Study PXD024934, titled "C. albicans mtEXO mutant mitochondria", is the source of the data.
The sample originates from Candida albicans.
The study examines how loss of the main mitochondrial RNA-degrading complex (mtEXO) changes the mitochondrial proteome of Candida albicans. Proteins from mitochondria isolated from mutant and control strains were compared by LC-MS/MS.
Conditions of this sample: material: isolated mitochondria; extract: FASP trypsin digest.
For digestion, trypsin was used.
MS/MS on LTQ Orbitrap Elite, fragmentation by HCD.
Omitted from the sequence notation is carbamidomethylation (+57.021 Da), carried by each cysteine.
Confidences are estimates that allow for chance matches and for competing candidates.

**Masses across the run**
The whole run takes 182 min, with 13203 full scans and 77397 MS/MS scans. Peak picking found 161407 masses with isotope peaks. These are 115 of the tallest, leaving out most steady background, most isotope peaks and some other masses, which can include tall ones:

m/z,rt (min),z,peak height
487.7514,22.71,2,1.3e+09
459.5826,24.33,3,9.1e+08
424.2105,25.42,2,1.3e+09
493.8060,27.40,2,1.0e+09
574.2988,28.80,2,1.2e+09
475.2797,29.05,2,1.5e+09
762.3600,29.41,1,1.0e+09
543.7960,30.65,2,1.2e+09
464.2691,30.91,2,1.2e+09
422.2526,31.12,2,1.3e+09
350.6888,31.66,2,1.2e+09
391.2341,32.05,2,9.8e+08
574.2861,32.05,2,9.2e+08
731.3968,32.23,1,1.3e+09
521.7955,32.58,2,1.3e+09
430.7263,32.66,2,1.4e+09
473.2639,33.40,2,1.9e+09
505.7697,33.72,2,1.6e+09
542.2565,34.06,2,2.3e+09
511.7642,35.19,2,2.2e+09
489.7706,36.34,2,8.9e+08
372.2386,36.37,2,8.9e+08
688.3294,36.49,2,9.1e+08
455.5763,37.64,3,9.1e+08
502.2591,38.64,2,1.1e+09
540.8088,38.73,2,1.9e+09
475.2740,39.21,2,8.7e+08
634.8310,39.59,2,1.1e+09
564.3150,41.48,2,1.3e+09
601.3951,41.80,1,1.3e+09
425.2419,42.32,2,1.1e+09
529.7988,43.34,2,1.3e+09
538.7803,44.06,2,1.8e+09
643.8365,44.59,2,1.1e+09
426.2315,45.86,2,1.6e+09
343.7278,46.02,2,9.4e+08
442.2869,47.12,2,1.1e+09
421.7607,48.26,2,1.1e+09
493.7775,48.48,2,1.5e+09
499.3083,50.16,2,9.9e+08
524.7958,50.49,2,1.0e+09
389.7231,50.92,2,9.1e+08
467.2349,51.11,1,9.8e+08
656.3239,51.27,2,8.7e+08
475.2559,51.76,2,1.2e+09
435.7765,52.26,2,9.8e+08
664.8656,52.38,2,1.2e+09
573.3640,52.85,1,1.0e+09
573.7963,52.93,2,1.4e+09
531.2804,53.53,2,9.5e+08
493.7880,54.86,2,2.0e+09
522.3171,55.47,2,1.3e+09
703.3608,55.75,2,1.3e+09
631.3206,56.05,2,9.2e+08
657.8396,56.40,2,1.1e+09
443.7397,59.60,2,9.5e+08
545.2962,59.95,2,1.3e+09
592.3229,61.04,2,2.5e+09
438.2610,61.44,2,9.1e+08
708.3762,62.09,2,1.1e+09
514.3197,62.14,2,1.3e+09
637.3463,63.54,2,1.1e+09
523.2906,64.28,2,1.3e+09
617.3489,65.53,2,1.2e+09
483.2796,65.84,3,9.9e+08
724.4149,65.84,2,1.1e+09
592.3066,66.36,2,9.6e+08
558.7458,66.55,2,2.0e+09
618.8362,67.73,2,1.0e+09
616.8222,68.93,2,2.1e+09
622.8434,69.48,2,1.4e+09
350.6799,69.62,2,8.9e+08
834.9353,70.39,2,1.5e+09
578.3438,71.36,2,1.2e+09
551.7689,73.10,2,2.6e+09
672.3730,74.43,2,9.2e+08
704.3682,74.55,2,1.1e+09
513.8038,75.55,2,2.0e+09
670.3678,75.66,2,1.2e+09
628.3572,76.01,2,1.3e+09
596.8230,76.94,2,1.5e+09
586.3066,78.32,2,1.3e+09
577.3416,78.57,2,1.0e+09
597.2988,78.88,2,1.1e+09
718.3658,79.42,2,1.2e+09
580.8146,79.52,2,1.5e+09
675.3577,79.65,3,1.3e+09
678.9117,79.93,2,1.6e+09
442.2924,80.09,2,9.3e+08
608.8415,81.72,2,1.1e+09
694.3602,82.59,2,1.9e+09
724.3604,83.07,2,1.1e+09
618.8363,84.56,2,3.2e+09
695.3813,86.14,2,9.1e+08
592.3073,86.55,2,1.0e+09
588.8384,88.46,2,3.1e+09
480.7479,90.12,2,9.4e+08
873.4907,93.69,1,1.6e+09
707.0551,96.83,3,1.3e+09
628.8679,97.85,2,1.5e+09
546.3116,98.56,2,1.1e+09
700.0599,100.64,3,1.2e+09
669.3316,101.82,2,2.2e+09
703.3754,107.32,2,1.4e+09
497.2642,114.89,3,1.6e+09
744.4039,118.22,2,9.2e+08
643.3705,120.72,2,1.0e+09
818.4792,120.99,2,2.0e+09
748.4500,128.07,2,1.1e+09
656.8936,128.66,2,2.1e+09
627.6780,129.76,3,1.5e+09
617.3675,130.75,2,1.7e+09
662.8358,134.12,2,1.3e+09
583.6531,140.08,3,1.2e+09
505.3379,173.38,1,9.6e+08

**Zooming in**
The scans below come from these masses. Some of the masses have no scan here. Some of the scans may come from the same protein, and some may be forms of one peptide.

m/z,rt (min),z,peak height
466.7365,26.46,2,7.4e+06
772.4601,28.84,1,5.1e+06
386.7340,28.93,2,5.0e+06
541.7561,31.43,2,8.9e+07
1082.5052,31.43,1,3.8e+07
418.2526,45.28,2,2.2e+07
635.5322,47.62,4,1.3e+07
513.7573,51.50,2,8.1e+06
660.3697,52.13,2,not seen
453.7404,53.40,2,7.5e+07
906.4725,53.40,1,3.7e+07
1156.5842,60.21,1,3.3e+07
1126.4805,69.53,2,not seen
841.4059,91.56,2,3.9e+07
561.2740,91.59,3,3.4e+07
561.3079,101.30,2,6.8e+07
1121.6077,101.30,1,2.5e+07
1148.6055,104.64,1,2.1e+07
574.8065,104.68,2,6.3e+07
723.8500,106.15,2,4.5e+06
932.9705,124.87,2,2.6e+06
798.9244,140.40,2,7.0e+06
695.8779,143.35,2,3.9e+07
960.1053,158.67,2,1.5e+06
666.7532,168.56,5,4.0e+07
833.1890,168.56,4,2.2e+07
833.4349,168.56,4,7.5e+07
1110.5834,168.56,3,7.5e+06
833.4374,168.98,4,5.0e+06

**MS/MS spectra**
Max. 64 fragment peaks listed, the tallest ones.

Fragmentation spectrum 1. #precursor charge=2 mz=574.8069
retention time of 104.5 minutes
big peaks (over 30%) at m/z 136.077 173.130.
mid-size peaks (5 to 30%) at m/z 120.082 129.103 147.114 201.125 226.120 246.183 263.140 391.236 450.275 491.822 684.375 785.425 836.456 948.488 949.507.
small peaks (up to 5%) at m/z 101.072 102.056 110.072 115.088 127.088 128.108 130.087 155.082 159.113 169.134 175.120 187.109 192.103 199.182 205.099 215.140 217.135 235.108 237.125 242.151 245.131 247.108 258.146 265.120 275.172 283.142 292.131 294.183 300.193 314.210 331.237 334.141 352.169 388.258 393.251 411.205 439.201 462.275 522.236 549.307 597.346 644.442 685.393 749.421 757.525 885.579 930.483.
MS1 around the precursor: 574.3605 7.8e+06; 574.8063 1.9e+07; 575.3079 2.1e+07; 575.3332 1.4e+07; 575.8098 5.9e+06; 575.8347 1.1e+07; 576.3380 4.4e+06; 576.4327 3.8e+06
Candidates, best first: {"SLYTSFGFVK": "confident, 99%"}
Annotation: y1 147.114, y2 246.183, y3 393.251, y4 450.275, y5 597.346, y6 684.375, y7 785.425, y8 948.488, b2 201.125, y1-H2O 129.103, y1-NH3 130.087, y8-H2O 930.483, a2 173.130, int FG 205.099, int SF 235.108, int YT-CO 237.125, int YT-H2O 247.108, int YT 265.120, int SFG 292.131, int FGF 352.169, int SFGF 439.201, F immonium 120.082, Y immonium 136.077
Probably mixed in: SILSTVSAPFK/2 at m/z 575.33, with y2 294.183, b3 314.210, y3 391.236, y4 462.275, y5 549.307, y7 749.421, y8 836.456

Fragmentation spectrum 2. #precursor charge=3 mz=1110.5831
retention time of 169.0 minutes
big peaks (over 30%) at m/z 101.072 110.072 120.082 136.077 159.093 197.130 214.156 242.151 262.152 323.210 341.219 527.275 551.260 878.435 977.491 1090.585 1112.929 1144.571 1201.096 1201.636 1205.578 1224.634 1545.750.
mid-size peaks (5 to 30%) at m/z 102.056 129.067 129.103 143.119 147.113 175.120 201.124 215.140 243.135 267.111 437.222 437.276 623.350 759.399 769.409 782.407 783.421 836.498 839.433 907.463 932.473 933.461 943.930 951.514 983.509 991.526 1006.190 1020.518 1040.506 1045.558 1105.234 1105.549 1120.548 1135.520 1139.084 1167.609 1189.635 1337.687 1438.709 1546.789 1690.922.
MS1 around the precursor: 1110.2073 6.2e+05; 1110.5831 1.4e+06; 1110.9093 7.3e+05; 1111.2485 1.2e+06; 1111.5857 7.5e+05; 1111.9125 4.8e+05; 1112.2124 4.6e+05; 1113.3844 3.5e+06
Candidates, best first: {"QIVLFDTLIEHNSTEETVAVLAHEIGHWK": "fairly confident, 90%"}
Annotation: y1 147.113, y4 527.275, y6 769.409, y8 977.491, y9 1090.585, y10 1189.635, y25^2+ 1438.709, b2 242.151, b3 341.219, y1-H2O 129.103, b3-H2O 323.210, b4-NH3 437.276, a1 101.072, a2 214.156, E immonium 102.056, H immonium 110.072, F immonium 120.082, W immonium 159.093

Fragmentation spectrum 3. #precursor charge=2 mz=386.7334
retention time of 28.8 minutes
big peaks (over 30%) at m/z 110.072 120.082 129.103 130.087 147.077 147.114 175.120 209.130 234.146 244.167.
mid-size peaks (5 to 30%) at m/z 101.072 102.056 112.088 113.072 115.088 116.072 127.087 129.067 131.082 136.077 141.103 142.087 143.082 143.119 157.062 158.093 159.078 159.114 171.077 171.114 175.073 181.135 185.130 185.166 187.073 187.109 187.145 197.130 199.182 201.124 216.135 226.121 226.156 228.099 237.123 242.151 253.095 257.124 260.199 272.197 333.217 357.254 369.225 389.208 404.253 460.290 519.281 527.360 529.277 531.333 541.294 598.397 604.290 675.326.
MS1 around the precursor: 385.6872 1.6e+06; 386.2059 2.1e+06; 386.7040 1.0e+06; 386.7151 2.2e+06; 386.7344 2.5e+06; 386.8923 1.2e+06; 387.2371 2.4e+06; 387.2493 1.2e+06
Candidates, best first: {"SSAAVLPK": "confident, 99%"}
Annotation: y1 147.114, y2 244.167, y3 357.254, y5 527.360, y6 598.397, b2 175.073, y1-H2O 129.103, y1-NH3 130.087, y2-H2O 226.156, b2-H2O 157.062, b3-H2O 228.099, a2 147.077, int AAV 242.151

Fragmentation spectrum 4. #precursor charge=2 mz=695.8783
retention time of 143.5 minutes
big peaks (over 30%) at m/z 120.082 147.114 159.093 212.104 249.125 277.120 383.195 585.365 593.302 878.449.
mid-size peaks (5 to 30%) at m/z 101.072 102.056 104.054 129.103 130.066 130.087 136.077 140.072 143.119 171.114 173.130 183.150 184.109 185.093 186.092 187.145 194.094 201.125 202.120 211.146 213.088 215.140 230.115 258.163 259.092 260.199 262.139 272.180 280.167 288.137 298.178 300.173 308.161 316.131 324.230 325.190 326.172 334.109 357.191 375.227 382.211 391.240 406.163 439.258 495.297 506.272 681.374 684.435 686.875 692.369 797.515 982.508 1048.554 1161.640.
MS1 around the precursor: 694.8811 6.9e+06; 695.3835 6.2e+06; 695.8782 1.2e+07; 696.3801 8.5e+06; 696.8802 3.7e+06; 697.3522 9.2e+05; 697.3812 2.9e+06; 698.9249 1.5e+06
Candidates, best first: {"QTIGLWVSDMLK": "confident, 99%"}
Annotation: y1 147.114, y2 260.199, y3 391.240, y4 506.272, y5 593.302, y6 692.369, y7 878.449, y9 1048.554, y10 1161.640, b2 230.115, y1-H2O 129.103, y1-NH3 130.087, b2-H2O 212.104, b2-NH3 213.088, b3-H2O 325.190, b3-NH3 326.172, b4-H2O 382.211, b4-NH3 383.195, b5-H2O 495.297, b6-H2O 681.374, b9-H2O 982.508, a1 101.072, a2 202.120, p-H2O^2+ 686.875, int IG-CO 143.119, int IG 171.114, int TI-CO 187.145, int TI 215.140, int LW-CO 272.180, int LW 300.173, int SDM 334.109, int GLW 357.191, M immonium 104.054, W immonium 159.093

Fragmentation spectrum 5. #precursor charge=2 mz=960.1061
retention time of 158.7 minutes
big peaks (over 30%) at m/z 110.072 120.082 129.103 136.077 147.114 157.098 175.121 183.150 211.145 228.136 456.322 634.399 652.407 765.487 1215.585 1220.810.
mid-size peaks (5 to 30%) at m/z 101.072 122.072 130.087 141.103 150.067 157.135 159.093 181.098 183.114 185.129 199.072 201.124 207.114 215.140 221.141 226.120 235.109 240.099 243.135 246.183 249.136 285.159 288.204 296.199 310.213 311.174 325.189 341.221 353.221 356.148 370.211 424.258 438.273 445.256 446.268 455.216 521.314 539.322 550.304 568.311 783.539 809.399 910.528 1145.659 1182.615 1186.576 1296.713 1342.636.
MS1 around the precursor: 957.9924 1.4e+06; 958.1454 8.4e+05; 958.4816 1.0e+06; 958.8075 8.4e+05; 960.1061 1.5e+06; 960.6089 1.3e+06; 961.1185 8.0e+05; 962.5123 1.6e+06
Candidates, best first: {"GVAIGSTIPINITIIPIVK": "fairly confident, 90%"}
Annotation: y1 147.114, y2 246.183, y4 456.322, y7 783.539, y11 1220.810, b2 157.098, b3 228.136, b4 341.221, y1-NH3 130.087, b7-H2O 568.311, a2 129.103, int PIV 310.213, int PIN 325.189, int IPIN 438.273, int PINIT 539.322, int PINITI 652.407

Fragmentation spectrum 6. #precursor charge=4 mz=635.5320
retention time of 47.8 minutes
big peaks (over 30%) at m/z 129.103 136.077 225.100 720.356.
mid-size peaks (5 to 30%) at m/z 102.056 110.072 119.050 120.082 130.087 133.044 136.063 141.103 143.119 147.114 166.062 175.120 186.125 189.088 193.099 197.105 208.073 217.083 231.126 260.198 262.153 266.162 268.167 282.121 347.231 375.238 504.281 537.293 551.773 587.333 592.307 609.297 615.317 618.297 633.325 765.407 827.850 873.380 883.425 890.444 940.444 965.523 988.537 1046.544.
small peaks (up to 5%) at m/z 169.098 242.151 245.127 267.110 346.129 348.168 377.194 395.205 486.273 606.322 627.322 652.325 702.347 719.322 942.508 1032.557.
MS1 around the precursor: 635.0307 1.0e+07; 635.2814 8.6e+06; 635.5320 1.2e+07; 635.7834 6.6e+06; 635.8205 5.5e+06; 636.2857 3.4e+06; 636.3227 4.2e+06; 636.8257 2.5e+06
Candidates, best first: {"KHEYEADKYASDCGYSEELSR selected as M+2": "confident, 99%"}
Annotation: y1 175.120, y2 262.153, y3 375.238, y4 504.281, y5 633.325, y6 720.356, y7 883.425, y8 940.444, b2 266.162, b3 395.205, b7 873.380, b10^2+ 618.297, b12^2+ 719.322, b14^2+ 827.850, y2-NH3 245.127, y4-H2O 486.273, y5-H2O 615.317, y6-H2O 702.347, b3-H2O 377.194, int SE-CO 189.088, int SE 217.083, int HE 267.110, int SEE 346.129, E immonium 102.056, H immonium 110.072, C(cam) immonium 133.044, Y immonium 136.077

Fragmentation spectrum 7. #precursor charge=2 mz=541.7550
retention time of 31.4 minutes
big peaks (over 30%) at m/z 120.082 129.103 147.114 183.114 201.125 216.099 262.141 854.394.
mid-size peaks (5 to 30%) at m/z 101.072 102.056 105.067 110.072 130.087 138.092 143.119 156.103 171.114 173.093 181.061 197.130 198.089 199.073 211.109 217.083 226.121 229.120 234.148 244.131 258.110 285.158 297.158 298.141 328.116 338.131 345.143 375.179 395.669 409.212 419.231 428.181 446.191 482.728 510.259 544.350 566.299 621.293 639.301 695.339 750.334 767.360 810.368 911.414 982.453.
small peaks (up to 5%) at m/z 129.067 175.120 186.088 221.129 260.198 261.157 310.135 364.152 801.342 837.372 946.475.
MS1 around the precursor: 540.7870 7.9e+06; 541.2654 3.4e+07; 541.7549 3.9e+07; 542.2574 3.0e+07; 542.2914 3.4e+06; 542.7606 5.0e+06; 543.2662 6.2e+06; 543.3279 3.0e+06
Candidates, best first: {"EVSQETFDK": "confident, 99%"}
Annotation: y1 147.114, y2 262.141, y3 409.212, y4 510.259, y5 639.301, y6 767.360, y7 854.394, b2 229.120, y1-H2O 129.103, y1-NH3 130.087, y2-H2O 244.131, y5-H2O 621.293, y6-NH3 750.334, y6-H2O^2+ 375.179, y7-NH3 837.372, b2-H2O 211.109, b3-H2O 298.141, a1 102.056, a2 201.125, int SQ-H2O 198.089, int SQ 216.099, int QE 258.110, int SQE 345.143, int TFD 364.152, int SQET 446.191, Q immonium 101.072, F immonium 120.082
Probably mixed in: VATDEFGQSK/2 at m/z 541.26, with b2 171.114, y2 234.148, y5 566.299, y6 695.339, y7 810.368, y8 911.414, y9 982.453

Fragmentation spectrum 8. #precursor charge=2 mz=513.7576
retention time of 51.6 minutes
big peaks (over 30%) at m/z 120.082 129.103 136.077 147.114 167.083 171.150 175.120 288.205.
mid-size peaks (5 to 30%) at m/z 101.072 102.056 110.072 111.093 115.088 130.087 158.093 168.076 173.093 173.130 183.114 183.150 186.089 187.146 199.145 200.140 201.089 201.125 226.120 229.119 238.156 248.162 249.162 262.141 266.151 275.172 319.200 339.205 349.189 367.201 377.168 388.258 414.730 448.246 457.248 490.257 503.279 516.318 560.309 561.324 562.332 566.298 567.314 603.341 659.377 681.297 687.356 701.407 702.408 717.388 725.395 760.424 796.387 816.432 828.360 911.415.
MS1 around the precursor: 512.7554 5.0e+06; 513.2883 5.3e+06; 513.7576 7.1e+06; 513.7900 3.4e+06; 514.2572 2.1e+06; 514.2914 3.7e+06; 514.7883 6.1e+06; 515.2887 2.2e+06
Candidates, best first: {"VVFGNYGDR": "tentative, 40%"}
Annotation: y1 175.120, y6 681.297, y7 828.360, b2 199.145, y1-NH3 158.093, a2 171.150, F immonium 120.082, Y immonium 136.077

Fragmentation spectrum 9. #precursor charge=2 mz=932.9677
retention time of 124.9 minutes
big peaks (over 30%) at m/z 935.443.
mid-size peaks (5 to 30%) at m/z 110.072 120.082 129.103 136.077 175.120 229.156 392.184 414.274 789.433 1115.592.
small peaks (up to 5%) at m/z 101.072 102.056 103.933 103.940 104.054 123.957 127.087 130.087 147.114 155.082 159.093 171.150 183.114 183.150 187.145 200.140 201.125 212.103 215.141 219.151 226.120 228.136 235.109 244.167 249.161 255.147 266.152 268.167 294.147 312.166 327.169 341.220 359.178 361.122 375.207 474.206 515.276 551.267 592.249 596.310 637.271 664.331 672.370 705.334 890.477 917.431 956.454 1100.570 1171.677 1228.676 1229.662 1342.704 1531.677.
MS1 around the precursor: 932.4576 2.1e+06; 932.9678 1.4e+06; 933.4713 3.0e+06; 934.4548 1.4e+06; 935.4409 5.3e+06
Candidates, best first: {"IYDMNLPQTPLEQFR": "confident, 99%"}
Annotation: y1 175.120, y6 789.433, y7 890.477, y9 1115.592, y10 1228.676, b3 392.184, b5 637.271, a2 249.161, int PQT 327.169, int MNL 359.178, int DMN 361.122, int DMNL 474.206, Q immonium 101.072, E immonium 102.056, M immonium 104.054, F immonium 120.082, Y immonium 136.077

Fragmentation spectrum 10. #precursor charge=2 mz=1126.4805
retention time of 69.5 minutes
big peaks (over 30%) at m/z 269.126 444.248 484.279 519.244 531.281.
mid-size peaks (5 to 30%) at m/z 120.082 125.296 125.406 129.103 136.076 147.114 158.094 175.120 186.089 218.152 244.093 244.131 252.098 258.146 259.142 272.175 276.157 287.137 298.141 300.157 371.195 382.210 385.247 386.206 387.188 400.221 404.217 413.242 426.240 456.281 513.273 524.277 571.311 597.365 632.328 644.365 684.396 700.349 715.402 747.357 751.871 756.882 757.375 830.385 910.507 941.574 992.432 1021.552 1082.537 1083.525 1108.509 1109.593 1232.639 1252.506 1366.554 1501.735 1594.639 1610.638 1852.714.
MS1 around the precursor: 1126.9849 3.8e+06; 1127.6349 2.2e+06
Candidates, best first: {"NATINQDENMENMDIDQEK": "confident, 99%"}
Annotation: y1 147.114, y2 276.157, y3 404.217, y4 519.244, y5 632.328, y6 747.357, y8 992.432, y11 1366.554, y13 1610.638, b2 186.089, b3 287.137, b4 400.221, y1-H2O 129.103, y2-H2O 258.146, y3-H2O 386.206, y3-NH3 387.188, b3-H2O 269.126, b4-H2O 382.210, a2 158.094, a3 259.142

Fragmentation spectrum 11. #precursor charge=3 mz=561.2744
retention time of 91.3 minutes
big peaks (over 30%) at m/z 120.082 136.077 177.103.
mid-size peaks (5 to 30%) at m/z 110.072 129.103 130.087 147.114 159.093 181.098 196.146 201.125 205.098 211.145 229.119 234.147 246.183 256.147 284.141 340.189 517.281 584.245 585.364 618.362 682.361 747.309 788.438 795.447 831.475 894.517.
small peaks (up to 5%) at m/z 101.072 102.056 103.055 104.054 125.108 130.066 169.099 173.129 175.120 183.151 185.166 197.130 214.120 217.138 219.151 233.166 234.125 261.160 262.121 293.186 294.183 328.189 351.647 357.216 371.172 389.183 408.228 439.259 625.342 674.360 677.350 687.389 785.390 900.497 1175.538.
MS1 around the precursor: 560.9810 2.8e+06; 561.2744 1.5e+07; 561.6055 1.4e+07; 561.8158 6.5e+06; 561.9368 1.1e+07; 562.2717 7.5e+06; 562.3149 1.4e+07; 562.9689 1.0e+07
Candidates, best first: {"SSHSNAYFTGLPWSK": "confident, 99%"}
Annotation: y1 147.114, y2 234.147, y4 517.281, y6 687.389, y7 788.438, b6 584.245, b7 747.309, y1-H2O 129.103, y1-NH3 130.087, a3 284.141, int LP-CO 183.151, int LP 211.145, int PWS 371.172, H immonium 110.072, F immonium 120.082, Y immonium 136.077, W immonium 159.093

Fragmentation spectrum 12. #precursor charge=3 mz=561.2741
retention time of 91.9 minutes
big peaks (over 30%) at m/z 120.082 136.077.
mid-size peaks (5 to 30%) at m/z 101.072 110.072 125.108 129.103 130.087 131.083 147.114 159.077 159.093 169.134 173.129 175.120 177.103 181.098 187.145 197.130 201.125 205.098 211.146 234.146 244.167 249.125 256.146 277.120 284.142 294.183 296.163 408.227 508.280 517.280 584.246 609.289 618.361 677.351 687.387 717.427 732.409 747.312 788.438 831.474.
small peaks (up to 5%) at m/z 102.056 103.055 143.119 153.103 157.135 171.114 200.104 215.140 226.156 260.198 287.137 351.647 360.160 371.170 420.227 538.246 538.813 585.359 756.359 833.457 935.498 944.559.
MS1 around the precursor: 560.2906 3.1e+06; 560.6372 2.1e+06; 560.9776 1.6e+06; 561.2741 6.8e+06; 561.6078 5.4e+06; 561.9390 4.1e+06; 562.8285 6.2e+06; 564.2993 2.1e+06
Same precursor as scan 11. Recurring here: that scan's b6, b7, y1, y2, y4, y6 and y7.
Candidates, best first: {"SSHSNAYFTGLPWSK": "confident, 99%"}
Annotation: y1 147.114, y2 234.146, y3 420.227, y4 517.280, y6 687.387, y7 788.438, y8 935.498, b6 584.246, b7 747.312, y1-H2O 129.103, y1-NH3 130.087, int TG-CO 131.083, int GL-CO 143.119, int TG 159.077, int GL 171.114, int LP 211.146, int FT 249.125, int PW-CO 256.146, int PW 284.142, H immonium 110.072, F immonium 120.082, Y immonium 136.077, W immonium 159.093

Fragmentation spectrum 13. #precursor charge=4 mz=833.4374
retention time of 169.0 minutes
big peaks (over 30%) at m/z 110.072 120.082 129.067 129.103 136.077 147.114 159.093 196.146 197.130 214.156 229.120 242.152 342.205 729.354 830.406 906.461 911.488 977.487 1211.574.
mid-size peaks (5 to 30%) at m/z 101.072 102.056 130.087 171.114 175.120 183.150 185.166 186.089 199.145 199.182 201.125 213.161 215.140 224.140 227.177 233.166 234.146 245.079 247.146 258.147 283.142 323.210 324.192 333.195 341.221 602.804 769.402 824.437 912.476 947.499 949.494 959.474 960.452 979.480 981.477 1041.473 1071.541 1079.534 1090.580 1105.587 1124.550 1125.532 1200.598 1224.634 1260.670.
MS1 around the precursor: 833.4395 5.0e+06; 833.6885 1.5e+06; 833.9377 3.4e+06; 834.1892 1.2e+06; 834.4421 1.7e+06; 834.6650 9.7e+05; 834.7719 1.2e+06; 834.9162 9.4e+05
Candidates, best first: {"QIVLFDTLIEHNSTEETVAVLAHEIGHWK selected as M+1": "fairly confident, 85%"}
Annotation: y1 147.114, y2 333.195, y6 769.402, y7 906.461, y8 977.487, y9 1090.580, y11 1260.670, y19^2+ 1079.534, y21^2+ 1200.598, y25^3+ 959.474, b2 242.152, b3 341.221, y1-H2O 129.103, y1-NH3 130.087, y8-NH3 960.452, b2-H2O 224.140, b3-H2O 323.210, b3-NH3 324.192, a1 101.072, a2 214.156, int VA 171.114, int IV-CO 185.166, int TL-H2O 197.130, int LI-CO 199.182, int TV 201.125, int IV 213.161, int TL 215.140, int LI 227.177, E immonium 102.056, H immonium 110.072, F immonium 120.082, W immonium 159.093

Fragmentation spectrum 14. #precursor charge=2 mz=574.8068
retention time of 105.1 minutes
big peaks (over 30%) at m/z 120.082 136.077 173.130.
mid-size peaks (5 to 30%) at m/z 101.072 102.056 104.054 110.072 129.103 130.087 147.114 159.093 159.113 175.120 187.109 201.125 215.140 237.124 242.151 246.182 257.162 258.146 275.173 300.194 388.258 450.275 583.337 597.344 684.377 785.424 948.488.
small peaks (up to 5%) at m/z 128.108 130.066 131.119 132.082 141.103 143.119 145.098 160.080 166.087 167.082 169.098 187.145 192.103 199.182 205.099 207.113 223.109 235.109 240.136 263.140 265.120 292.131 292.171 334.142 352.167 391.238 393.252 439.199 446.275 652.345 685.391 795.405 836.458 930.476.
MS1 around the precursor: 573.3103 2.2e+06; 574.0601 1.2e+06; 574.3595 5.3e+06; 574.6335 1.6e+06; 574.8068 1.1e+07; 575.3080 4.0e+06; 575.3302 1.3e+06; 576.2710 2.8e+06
Same precursor as scan 1. Recurring here: that scan's y1, y2, y3, y4, y5, y6, y7 and y8.
Candidates, best first: {"SLYTSFGFVK": "confident, 99%"}
Annotation: y1 147.114, y2 246.182, y3 393.252, y4 450.275, y5 597.344, y6 684.377, y7 785.424, y8 948.488, b2 201.125, y1-H2O 129.103, y1-NH3 130.087, y8-H2O 930.476, a2 173.130, int FG 205.099, int SF-CO 207.113, int SF 235.109, int YT-CO 237.124, int YT 265.120, int SFG 292.131, int FGF 352.167, int SFGF 439.199, F immonium 120.082, Y immonium 136.077

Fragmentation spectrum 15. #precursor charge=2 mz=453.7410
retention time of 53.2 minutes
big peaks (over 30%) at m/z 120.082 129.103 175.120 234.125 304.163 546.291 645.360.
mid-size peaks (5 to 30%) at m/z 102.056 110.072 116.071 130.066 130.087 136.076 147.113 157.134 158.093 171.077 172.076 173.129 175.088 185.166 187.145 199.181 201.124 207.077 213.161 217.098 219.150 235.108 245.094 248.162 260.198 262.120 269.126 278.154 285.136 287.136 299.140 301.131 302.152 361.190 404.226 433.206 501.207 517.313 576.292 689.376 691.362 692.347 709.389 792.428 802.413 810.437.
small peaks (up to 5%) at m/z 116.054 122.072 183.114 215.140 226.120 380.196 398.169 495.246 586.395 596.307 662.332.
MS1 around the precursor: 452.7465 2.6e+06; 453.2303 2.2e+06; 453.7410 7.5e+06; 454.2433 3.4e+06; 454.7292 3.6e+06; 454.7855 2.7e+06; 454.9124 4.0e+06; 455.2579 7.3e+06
Candidates, best first: {"NFVLEER": "confident, 99%"}
Annotation: y1 175.120, y2 304.163, y3 433.206, y4 546.291, y5 645.360, y6 792.428, b2 262.120, b3 361.190, y1-NH3 158.093, y2-NH3 287.136, b2-NH3 245.094, a2 234.125, int VL-CO 185.166, int VL 213.161, E immonium 102.056, F immonium 120.082

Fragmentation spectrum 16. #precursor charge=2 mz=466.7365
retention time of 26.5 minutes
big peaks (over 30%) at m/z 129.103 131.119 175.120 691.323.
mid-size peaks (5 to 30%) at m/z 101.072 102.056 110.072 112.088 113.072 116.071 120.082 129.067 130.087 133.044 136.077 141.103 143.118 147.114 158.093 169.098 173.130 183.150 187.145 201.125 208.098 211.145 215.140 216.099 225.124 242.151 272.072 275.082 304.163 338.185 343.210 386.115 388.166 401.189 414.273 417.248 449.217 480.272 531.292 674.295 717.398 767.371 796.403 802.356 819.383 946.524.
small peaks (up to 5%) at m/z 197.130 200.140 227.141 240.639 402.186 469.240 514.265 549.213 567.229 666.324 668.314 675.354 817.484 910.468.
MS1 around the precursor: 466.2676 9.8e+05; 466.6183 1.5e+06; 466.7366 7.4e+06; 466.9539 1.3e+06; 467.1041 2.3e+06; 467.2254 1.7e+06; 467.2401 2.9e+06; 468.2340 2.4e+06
Candidates, best first: {"LQCNIER": "confident, 99%"}
Annotation: y1 175.120, y2 304.163, y3 417.248, y4 531.292, y5 691.323, y6 819.383, b2 242.151, b3 402.186, y1-NH3 158.093, y4-NH3 514.265, y5-NH3 674.295, y6-NH3 802.356, y6-H2O^2+ 401.189, b2-NH3 225.124, int CNI 388.166, Q immonium 101.072, E immonium 102.056, R-NH3 immonium 112.088, C(cam) immonium 133.044

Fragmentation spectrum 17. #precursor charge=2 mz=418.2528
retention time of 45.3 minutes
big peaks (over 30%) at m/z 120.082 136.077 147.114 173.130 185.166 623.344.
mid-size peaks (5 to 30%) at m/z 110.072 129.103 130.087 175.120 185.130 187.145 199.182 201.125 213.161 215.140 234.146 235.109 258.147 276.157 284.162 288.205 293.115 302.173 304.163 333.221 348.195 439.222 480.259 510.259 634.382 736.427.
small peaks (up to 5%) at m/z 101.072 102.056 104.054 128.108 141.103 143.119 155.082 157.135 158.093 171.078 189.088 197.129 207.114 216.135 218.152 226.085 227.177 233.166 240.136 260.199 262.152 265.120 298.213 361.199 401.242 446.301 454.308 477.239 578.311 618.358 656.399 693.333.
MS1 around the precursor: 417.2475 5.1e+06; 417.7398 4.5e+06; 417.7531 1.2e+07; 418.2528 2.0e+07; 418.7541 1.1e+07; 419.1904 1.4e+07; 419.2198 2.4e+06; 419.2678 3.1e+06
Candidates, best first: {"VILAYEK": "confident, 98%"}
Annotation: y1 147.114, y2 276.157, y3 439.222, y4 510.259, y5 623.344, y6 736.427, b2 213.161, y1-H2O 129.103, y1-NH3 130.087, y2-H2O 258.147, a2 185.166, int ILA 298.213, int LAY 348.195, int LAYE 477.239, E immonium 102.056, Y immonium 136.077

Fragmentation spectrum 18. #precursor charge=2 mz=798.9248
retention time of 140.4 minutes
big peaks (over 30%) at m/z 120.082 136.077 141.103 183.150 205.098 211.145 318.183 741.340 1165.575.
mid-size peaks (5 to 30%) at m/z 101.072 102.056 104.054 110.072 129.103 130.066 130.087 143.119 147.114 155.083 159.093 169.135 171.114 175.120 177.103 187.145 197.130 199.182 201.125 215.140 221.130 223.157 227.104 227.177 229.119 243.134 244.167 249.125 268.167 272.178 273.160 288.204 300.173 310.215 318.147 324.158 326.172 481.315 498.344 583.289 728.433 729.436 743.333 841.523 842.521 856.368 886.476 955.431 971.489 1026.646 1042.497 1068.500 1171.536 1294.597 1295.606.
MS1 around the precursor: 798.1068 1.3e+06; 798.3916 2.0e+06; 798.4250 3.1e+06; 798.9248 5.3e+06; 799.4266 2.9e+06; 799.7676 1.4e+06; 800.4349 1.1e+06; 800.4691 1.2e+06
Candidates, best first: {"GFLLPLVDGYCSVR selected as M+1": "confident, 99%"}
Annotation: y1 175.120, y6 741.340, y7 856.368, y8 955.431, y10 1165.575, y10^2+ 583.289, b2 205.098, b3 318.183, b3-H2O 300.173, a2 177.103, int LP-CO 183.150, int LL-CO 199.182, int LP 211.145, int LL 227.177, int PLV 310.215, F immonium 120.082, Y immonium 136.077

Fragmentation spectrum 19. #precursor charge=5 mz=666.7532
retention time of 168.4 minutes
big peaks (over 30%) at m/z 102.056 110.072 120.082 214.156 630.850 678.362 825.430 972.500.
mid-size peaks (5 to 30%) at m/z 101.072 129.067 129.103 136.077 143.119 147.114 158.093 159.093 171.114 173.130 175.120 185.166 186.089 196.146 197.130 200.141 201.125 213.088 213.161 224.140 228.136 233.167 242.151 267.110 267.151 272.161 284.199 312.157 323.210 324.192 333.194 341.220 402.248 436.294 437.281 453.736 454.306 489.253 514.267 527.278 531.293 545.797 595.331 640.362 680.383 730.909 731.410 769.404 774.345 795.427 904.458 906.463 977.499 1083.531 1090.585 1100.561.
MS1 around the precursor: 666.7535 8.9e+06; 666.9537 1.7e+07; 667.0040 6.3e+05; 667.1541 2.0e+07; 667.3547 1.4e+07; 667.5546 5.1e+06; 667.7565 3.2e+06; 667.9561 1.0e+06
Same neutral mass as scan 2, at another charge. The peaks in common include that scan's b2, b3, y1, y4, y6, y8 and y9.
Candidates, best first: {"QIVLFDTLIEHNSTEETVAVLAHEIGHWK": "confident, 99%"}
Annotation: y1 147.114, y2 333.194, y4 527.278, y5 640.362, y6 769.404, y7 906.463, y7^2+ 453.736, y8 977.499, y8^2+ 489.253, y9 1090.585, y9^2+ 545.797, y10^2+ 595.331, y11^2+ 630.850, y12^2+ 680.383, y13^2+ 730.909, y14^2+ 795.427, b2 242.151, b3 341.220, b4 454.306, y1-H2O 129.103, b2-H2O 224.140, b3-H2O 323.210, b3-NH3 324.192, b4-H2O 436.294, b4-NH3 437.281, a1 101.072, a2 214.156, int VA-CO 143.119, int VA 171.114, int TV-CO 173.130, int IV-CO 185.166, int TV 201.125, int IV 213.161, int EH 267.110, int TVA 272.161, int AVL 284.199, E immonium 102.056, H immonium 110.072, F immonium 120.082, W immonium 159.093, y13^2+ isotope 731.410

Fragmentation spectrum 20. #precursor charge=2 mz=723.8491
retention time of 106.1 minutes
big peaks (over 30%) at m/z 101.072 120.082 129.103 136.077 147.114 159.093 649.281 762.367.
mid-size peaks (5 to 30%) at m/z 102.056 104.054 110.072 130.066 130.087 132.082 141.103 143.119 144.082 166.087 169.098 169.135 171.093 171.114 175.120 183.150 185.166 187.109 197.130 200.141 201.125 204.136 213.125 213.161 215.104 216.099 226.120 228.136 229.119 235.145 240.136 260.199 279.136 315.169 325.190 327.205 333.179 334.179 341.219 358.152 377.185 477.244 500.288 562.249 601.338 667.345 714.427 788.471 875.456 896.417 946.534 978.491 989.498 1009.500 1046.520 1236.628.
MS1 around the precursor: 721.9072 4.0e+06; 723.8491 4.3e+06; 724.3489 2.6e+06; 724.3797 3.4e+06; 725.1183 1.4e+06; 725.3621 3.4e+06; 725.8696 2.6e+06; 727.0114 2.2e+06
Candidates, best first: {"VDWGNLLSNDEGK": "confident, 99%"}
Annotation: y1 147.114, y2 204.136, y3 333.179, y5 562.249, y6 649.281, y7 762.367, y8 875.456, y9 989.498, y10 1046.520, b2 215.104, y1-H2O 129.103, y1-NH3 130.087, y3-H2O 315.169, a2 187.109, int NLL 341.219, int WGN 358.152, E immonium 102.056, W immonium 159.093

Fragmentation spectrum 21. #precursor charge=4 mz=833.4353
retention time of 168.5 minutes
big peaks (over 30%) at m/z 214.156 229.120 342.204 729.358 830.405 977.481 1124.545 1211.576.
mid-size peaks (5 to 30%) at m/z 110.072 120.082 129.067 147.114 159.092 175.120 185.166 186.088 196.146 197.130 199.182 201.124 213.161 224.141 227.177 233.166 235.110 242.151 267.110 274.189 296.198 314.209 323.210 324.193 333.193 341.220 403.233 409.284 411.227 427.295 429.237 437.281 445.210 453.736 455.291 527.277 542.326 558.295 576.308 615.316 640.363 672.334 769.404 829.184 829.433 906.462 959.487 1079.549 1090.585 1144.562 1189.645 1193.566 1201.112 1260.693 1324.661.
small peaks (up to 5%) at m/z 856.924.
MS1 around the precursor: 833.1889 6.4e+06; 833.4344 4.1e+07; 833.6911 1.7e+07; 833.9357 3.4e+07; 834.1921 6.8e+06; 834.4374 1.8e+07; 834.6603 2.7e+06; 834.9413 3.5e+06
Relative to scan 19, this peptide measures about 0.98 Da heavier. The peaks in common include scan 19's y1, y2, y4, y5, y6, y7, y7^2+ and y9.
Candidates, best first: {"QIVLFDTLIEHN[Deamidated]STEETVAVLAHEIGHWK": "leaning, 65%", "QIVLFDTLIEHNSTEETVAVLAHEIGHWK selected as M+1": "doubtful, 10%"}
Annotation, assuming the first: y1 147.114, y2 333.193, y4 527.277, y5 640.363, y6 769.404, y7 906.462, y7^2+ 453.736, y9 1090.585, y10 1189.645, y11 1260.693, y20^2+ 1144.562, y21^2+ 1201.112, b2 242.151, b3 341.220, y8-H2O 959.487, b2-H2O 224.141, b3-H2O 323.210, b3-NH3 324.193, b4-NH3 437.281, b17-H2O^2+ 977.481, a2 214.156, p-NH3^4+ 829.184, H immonium 110.072, F immonium 120.082, W immonium 159.092, p-NH3^4+ isotope 829.433

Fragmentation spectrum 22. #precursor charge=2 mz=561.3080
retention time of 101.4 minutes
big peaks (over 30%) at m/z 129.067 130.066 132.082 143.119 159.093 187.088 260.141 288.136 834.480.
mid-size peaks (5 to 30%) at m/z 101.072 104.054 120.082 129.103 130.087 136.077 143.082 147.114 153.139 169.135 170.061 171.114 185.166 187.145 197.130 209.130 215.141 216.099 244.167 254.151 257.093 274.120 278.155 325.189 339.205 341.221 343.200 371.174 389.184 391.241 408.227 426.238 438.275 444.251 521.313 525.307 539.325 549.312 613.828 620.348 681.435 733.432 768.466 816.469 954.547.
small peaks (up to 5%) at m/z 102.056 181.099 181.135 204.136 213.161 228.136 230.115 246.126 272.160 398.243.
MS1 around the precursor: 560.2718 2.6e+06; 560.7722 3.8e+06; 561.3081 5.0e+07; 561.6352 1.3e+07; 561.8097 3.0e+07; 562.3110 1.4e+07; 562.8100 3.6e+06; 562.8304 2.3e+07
Candidates, best first: {"TWTLAGTIMK": "confident, 99%"}
Annotation: y1 147.114, y2 278.155, y3 391.241, y5 549.312, y6 620.348, y7 733.432, y8 834.480, b2 288.136, b3 389.184, y1-H2O 129.103, y1-NH3 130.087, y8-H2O 816.469, b3-H2O 371.174, a2 260.141, int AG-CO 101.072, int AG 129.067, int TL-CO 187.145, int TL-H2O 197.130, int TL 215.141, int AGT 230.115, int GTI-H2O 254.151, int GTI 272.160, int TLAG 343.200, M immonium 104.054, W immonium 159.093

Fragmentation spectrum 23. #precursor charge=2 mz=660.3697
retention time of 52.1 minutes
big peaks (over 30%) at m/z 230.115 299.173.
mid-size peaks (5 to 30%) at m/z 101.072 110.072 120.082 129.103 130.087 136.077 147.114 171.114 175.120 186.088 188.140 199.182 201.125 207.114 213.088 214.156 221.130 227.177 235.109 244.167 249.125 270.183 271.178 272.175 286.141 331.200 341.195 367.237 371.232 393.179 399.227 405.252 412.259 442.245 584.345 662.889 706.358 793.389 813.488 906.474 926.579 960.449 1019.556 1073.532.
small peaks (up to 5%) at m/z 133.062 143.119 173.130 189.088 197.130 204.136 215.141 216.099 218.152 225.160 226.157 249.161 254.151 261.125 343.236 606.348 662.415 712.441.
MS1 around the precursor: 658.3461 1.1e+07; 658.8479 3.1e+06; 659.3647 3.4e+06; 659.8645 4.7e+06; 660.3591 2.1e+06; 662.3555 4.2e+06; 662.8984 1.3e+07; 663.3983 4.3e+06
Candidates, best first: {"IGQILSTYTHGK selected as M+2": "confident, 99%"}
Annotation: y1 147.114, y2 204.136, y3 341.195, y4 442.245, y6 706.358, y7 793.389, y8 906.474, y9 1019.556, b2 171.114, b3 299.173, b4 412.259, y1-H2O 129.103, y1-NH3 130.087, a2 143.119, a3 271.178, Q immonium 101.072, H immonium 110.072, Y immonium 136.077

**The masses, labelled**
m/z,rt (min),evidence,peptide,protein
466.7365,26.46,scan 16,LQCNIER,Arrestin C-terminal-like domain-containing protein (A0A1D8PCZ8)
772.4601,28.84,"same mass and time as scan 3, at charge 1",SSAAVLPK,STE24
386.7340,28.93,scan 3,SSAAVLPK,STE24
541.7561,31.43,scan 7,EVSQETFDK,STE24
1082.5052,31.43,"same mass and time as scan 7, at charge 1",EVSQETFDK,STE24
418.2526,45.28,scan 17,VILAYEK,ENP1
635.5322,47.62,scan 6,KHEYEADKYASDCGYSEELSR selected as M+2,STE24
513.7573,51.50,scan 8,VVFGNYGDR (only a guess),"Arrestin C-terminal-like domain-containing protein (A0A1D8PCZ8), if the peptide is right"
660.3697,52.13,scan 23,IGQILSTYTHGK selected as M+2,ENP1
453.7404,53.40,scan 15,NFVLEER,STE24
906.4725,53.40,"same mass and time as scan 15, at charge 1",NFVLEER,STE24
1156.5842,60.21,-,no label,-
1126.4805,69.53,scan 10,NATINQDENMENMDIDQEK,ENP1
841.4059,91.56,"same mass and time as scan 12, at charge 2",SSHSNAYFTGLPWSK,STE24
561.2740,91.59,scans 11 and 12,SSHSNAYFTGLPWSK,STE24
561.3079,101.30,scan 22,TWTLAGTIMK,STE24
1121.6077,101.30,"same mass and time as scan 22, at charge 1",TWTLAGTIMK,STE24
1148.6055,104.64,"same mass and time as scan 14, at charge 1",SLYTSFGFVK,STE24
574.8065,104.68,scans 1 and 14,SLYTSFGFVK,STE24
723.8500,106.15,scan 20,VDWGNLLSNDEGK,Arrestin C-terminal-like domain-containing protein (A0A1D8PCZ8)
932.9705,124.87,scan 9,IYDMNLPQTPLEQFR,Arrestin C-terminal-like domain-containing protein (A0A1D8PCZ8)
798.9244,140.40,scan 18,GFLLPLVDGYCSVR selected as M+1,ENP1
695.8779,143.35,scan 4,QTIGLWVSDMLK,STE24
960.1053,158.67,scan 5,GVAIGSTIPINITIIPIVK,Arrestin C-terminal-like domain-containing protein (A0A1D8PCZ8)
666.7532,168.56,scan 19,QIVLFDTLIEHNSTEETVAVLAHEIGHWK,STE24
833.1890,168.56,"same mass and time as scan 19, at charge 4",QIVLFDTLIEHNSTEETVAVLAHEIGHWK,STE24
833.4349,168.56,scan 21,QIVLFDTLIEHN[Deamidated]STEETVAVLAHEIGHWK (uncertain),"STE24, if the peptide is right"
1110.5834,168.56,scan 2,QIVLFDTLIEHNSTEETVAVLAHEIGHWK,STE24
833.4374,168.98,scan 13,QIVLFDTLIEHNSTEETVAVLAHEIGHWK selected as M+1,STE24

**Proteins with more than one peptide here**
- Scans 1, 2, 3, 4, 6, 7, 11, 12, 13, 14, 15, 19 and 22: 9 peptides of CAAX prenyl protease (STE24, A0A1D8PL01). These scans cover residues 56-64, 99-116, 148-154, 160-171, 263-306, 336-345 and 377-397 of its 445 residues. Scan 21 may belong here too.
- Scans 5, 9, 16 and 20: 4 peptides of Arrestin C-terminal-like domain-containing protein (CAALFM_C103400WA, A0A1D8PCZ8). These scans cover residues 84-96, 229-235, 285-303 and 493-507 of its 649 residues. Scan 8 may belong here too.
- Scans 10, 17, 18 and 23: 4 peptides of SnoRNA-binding rRNA-processing protein (ENP1, A0A1D8PRE0). These scans cover residues 209-227, 319-332 and 398-416 of its 475 residues.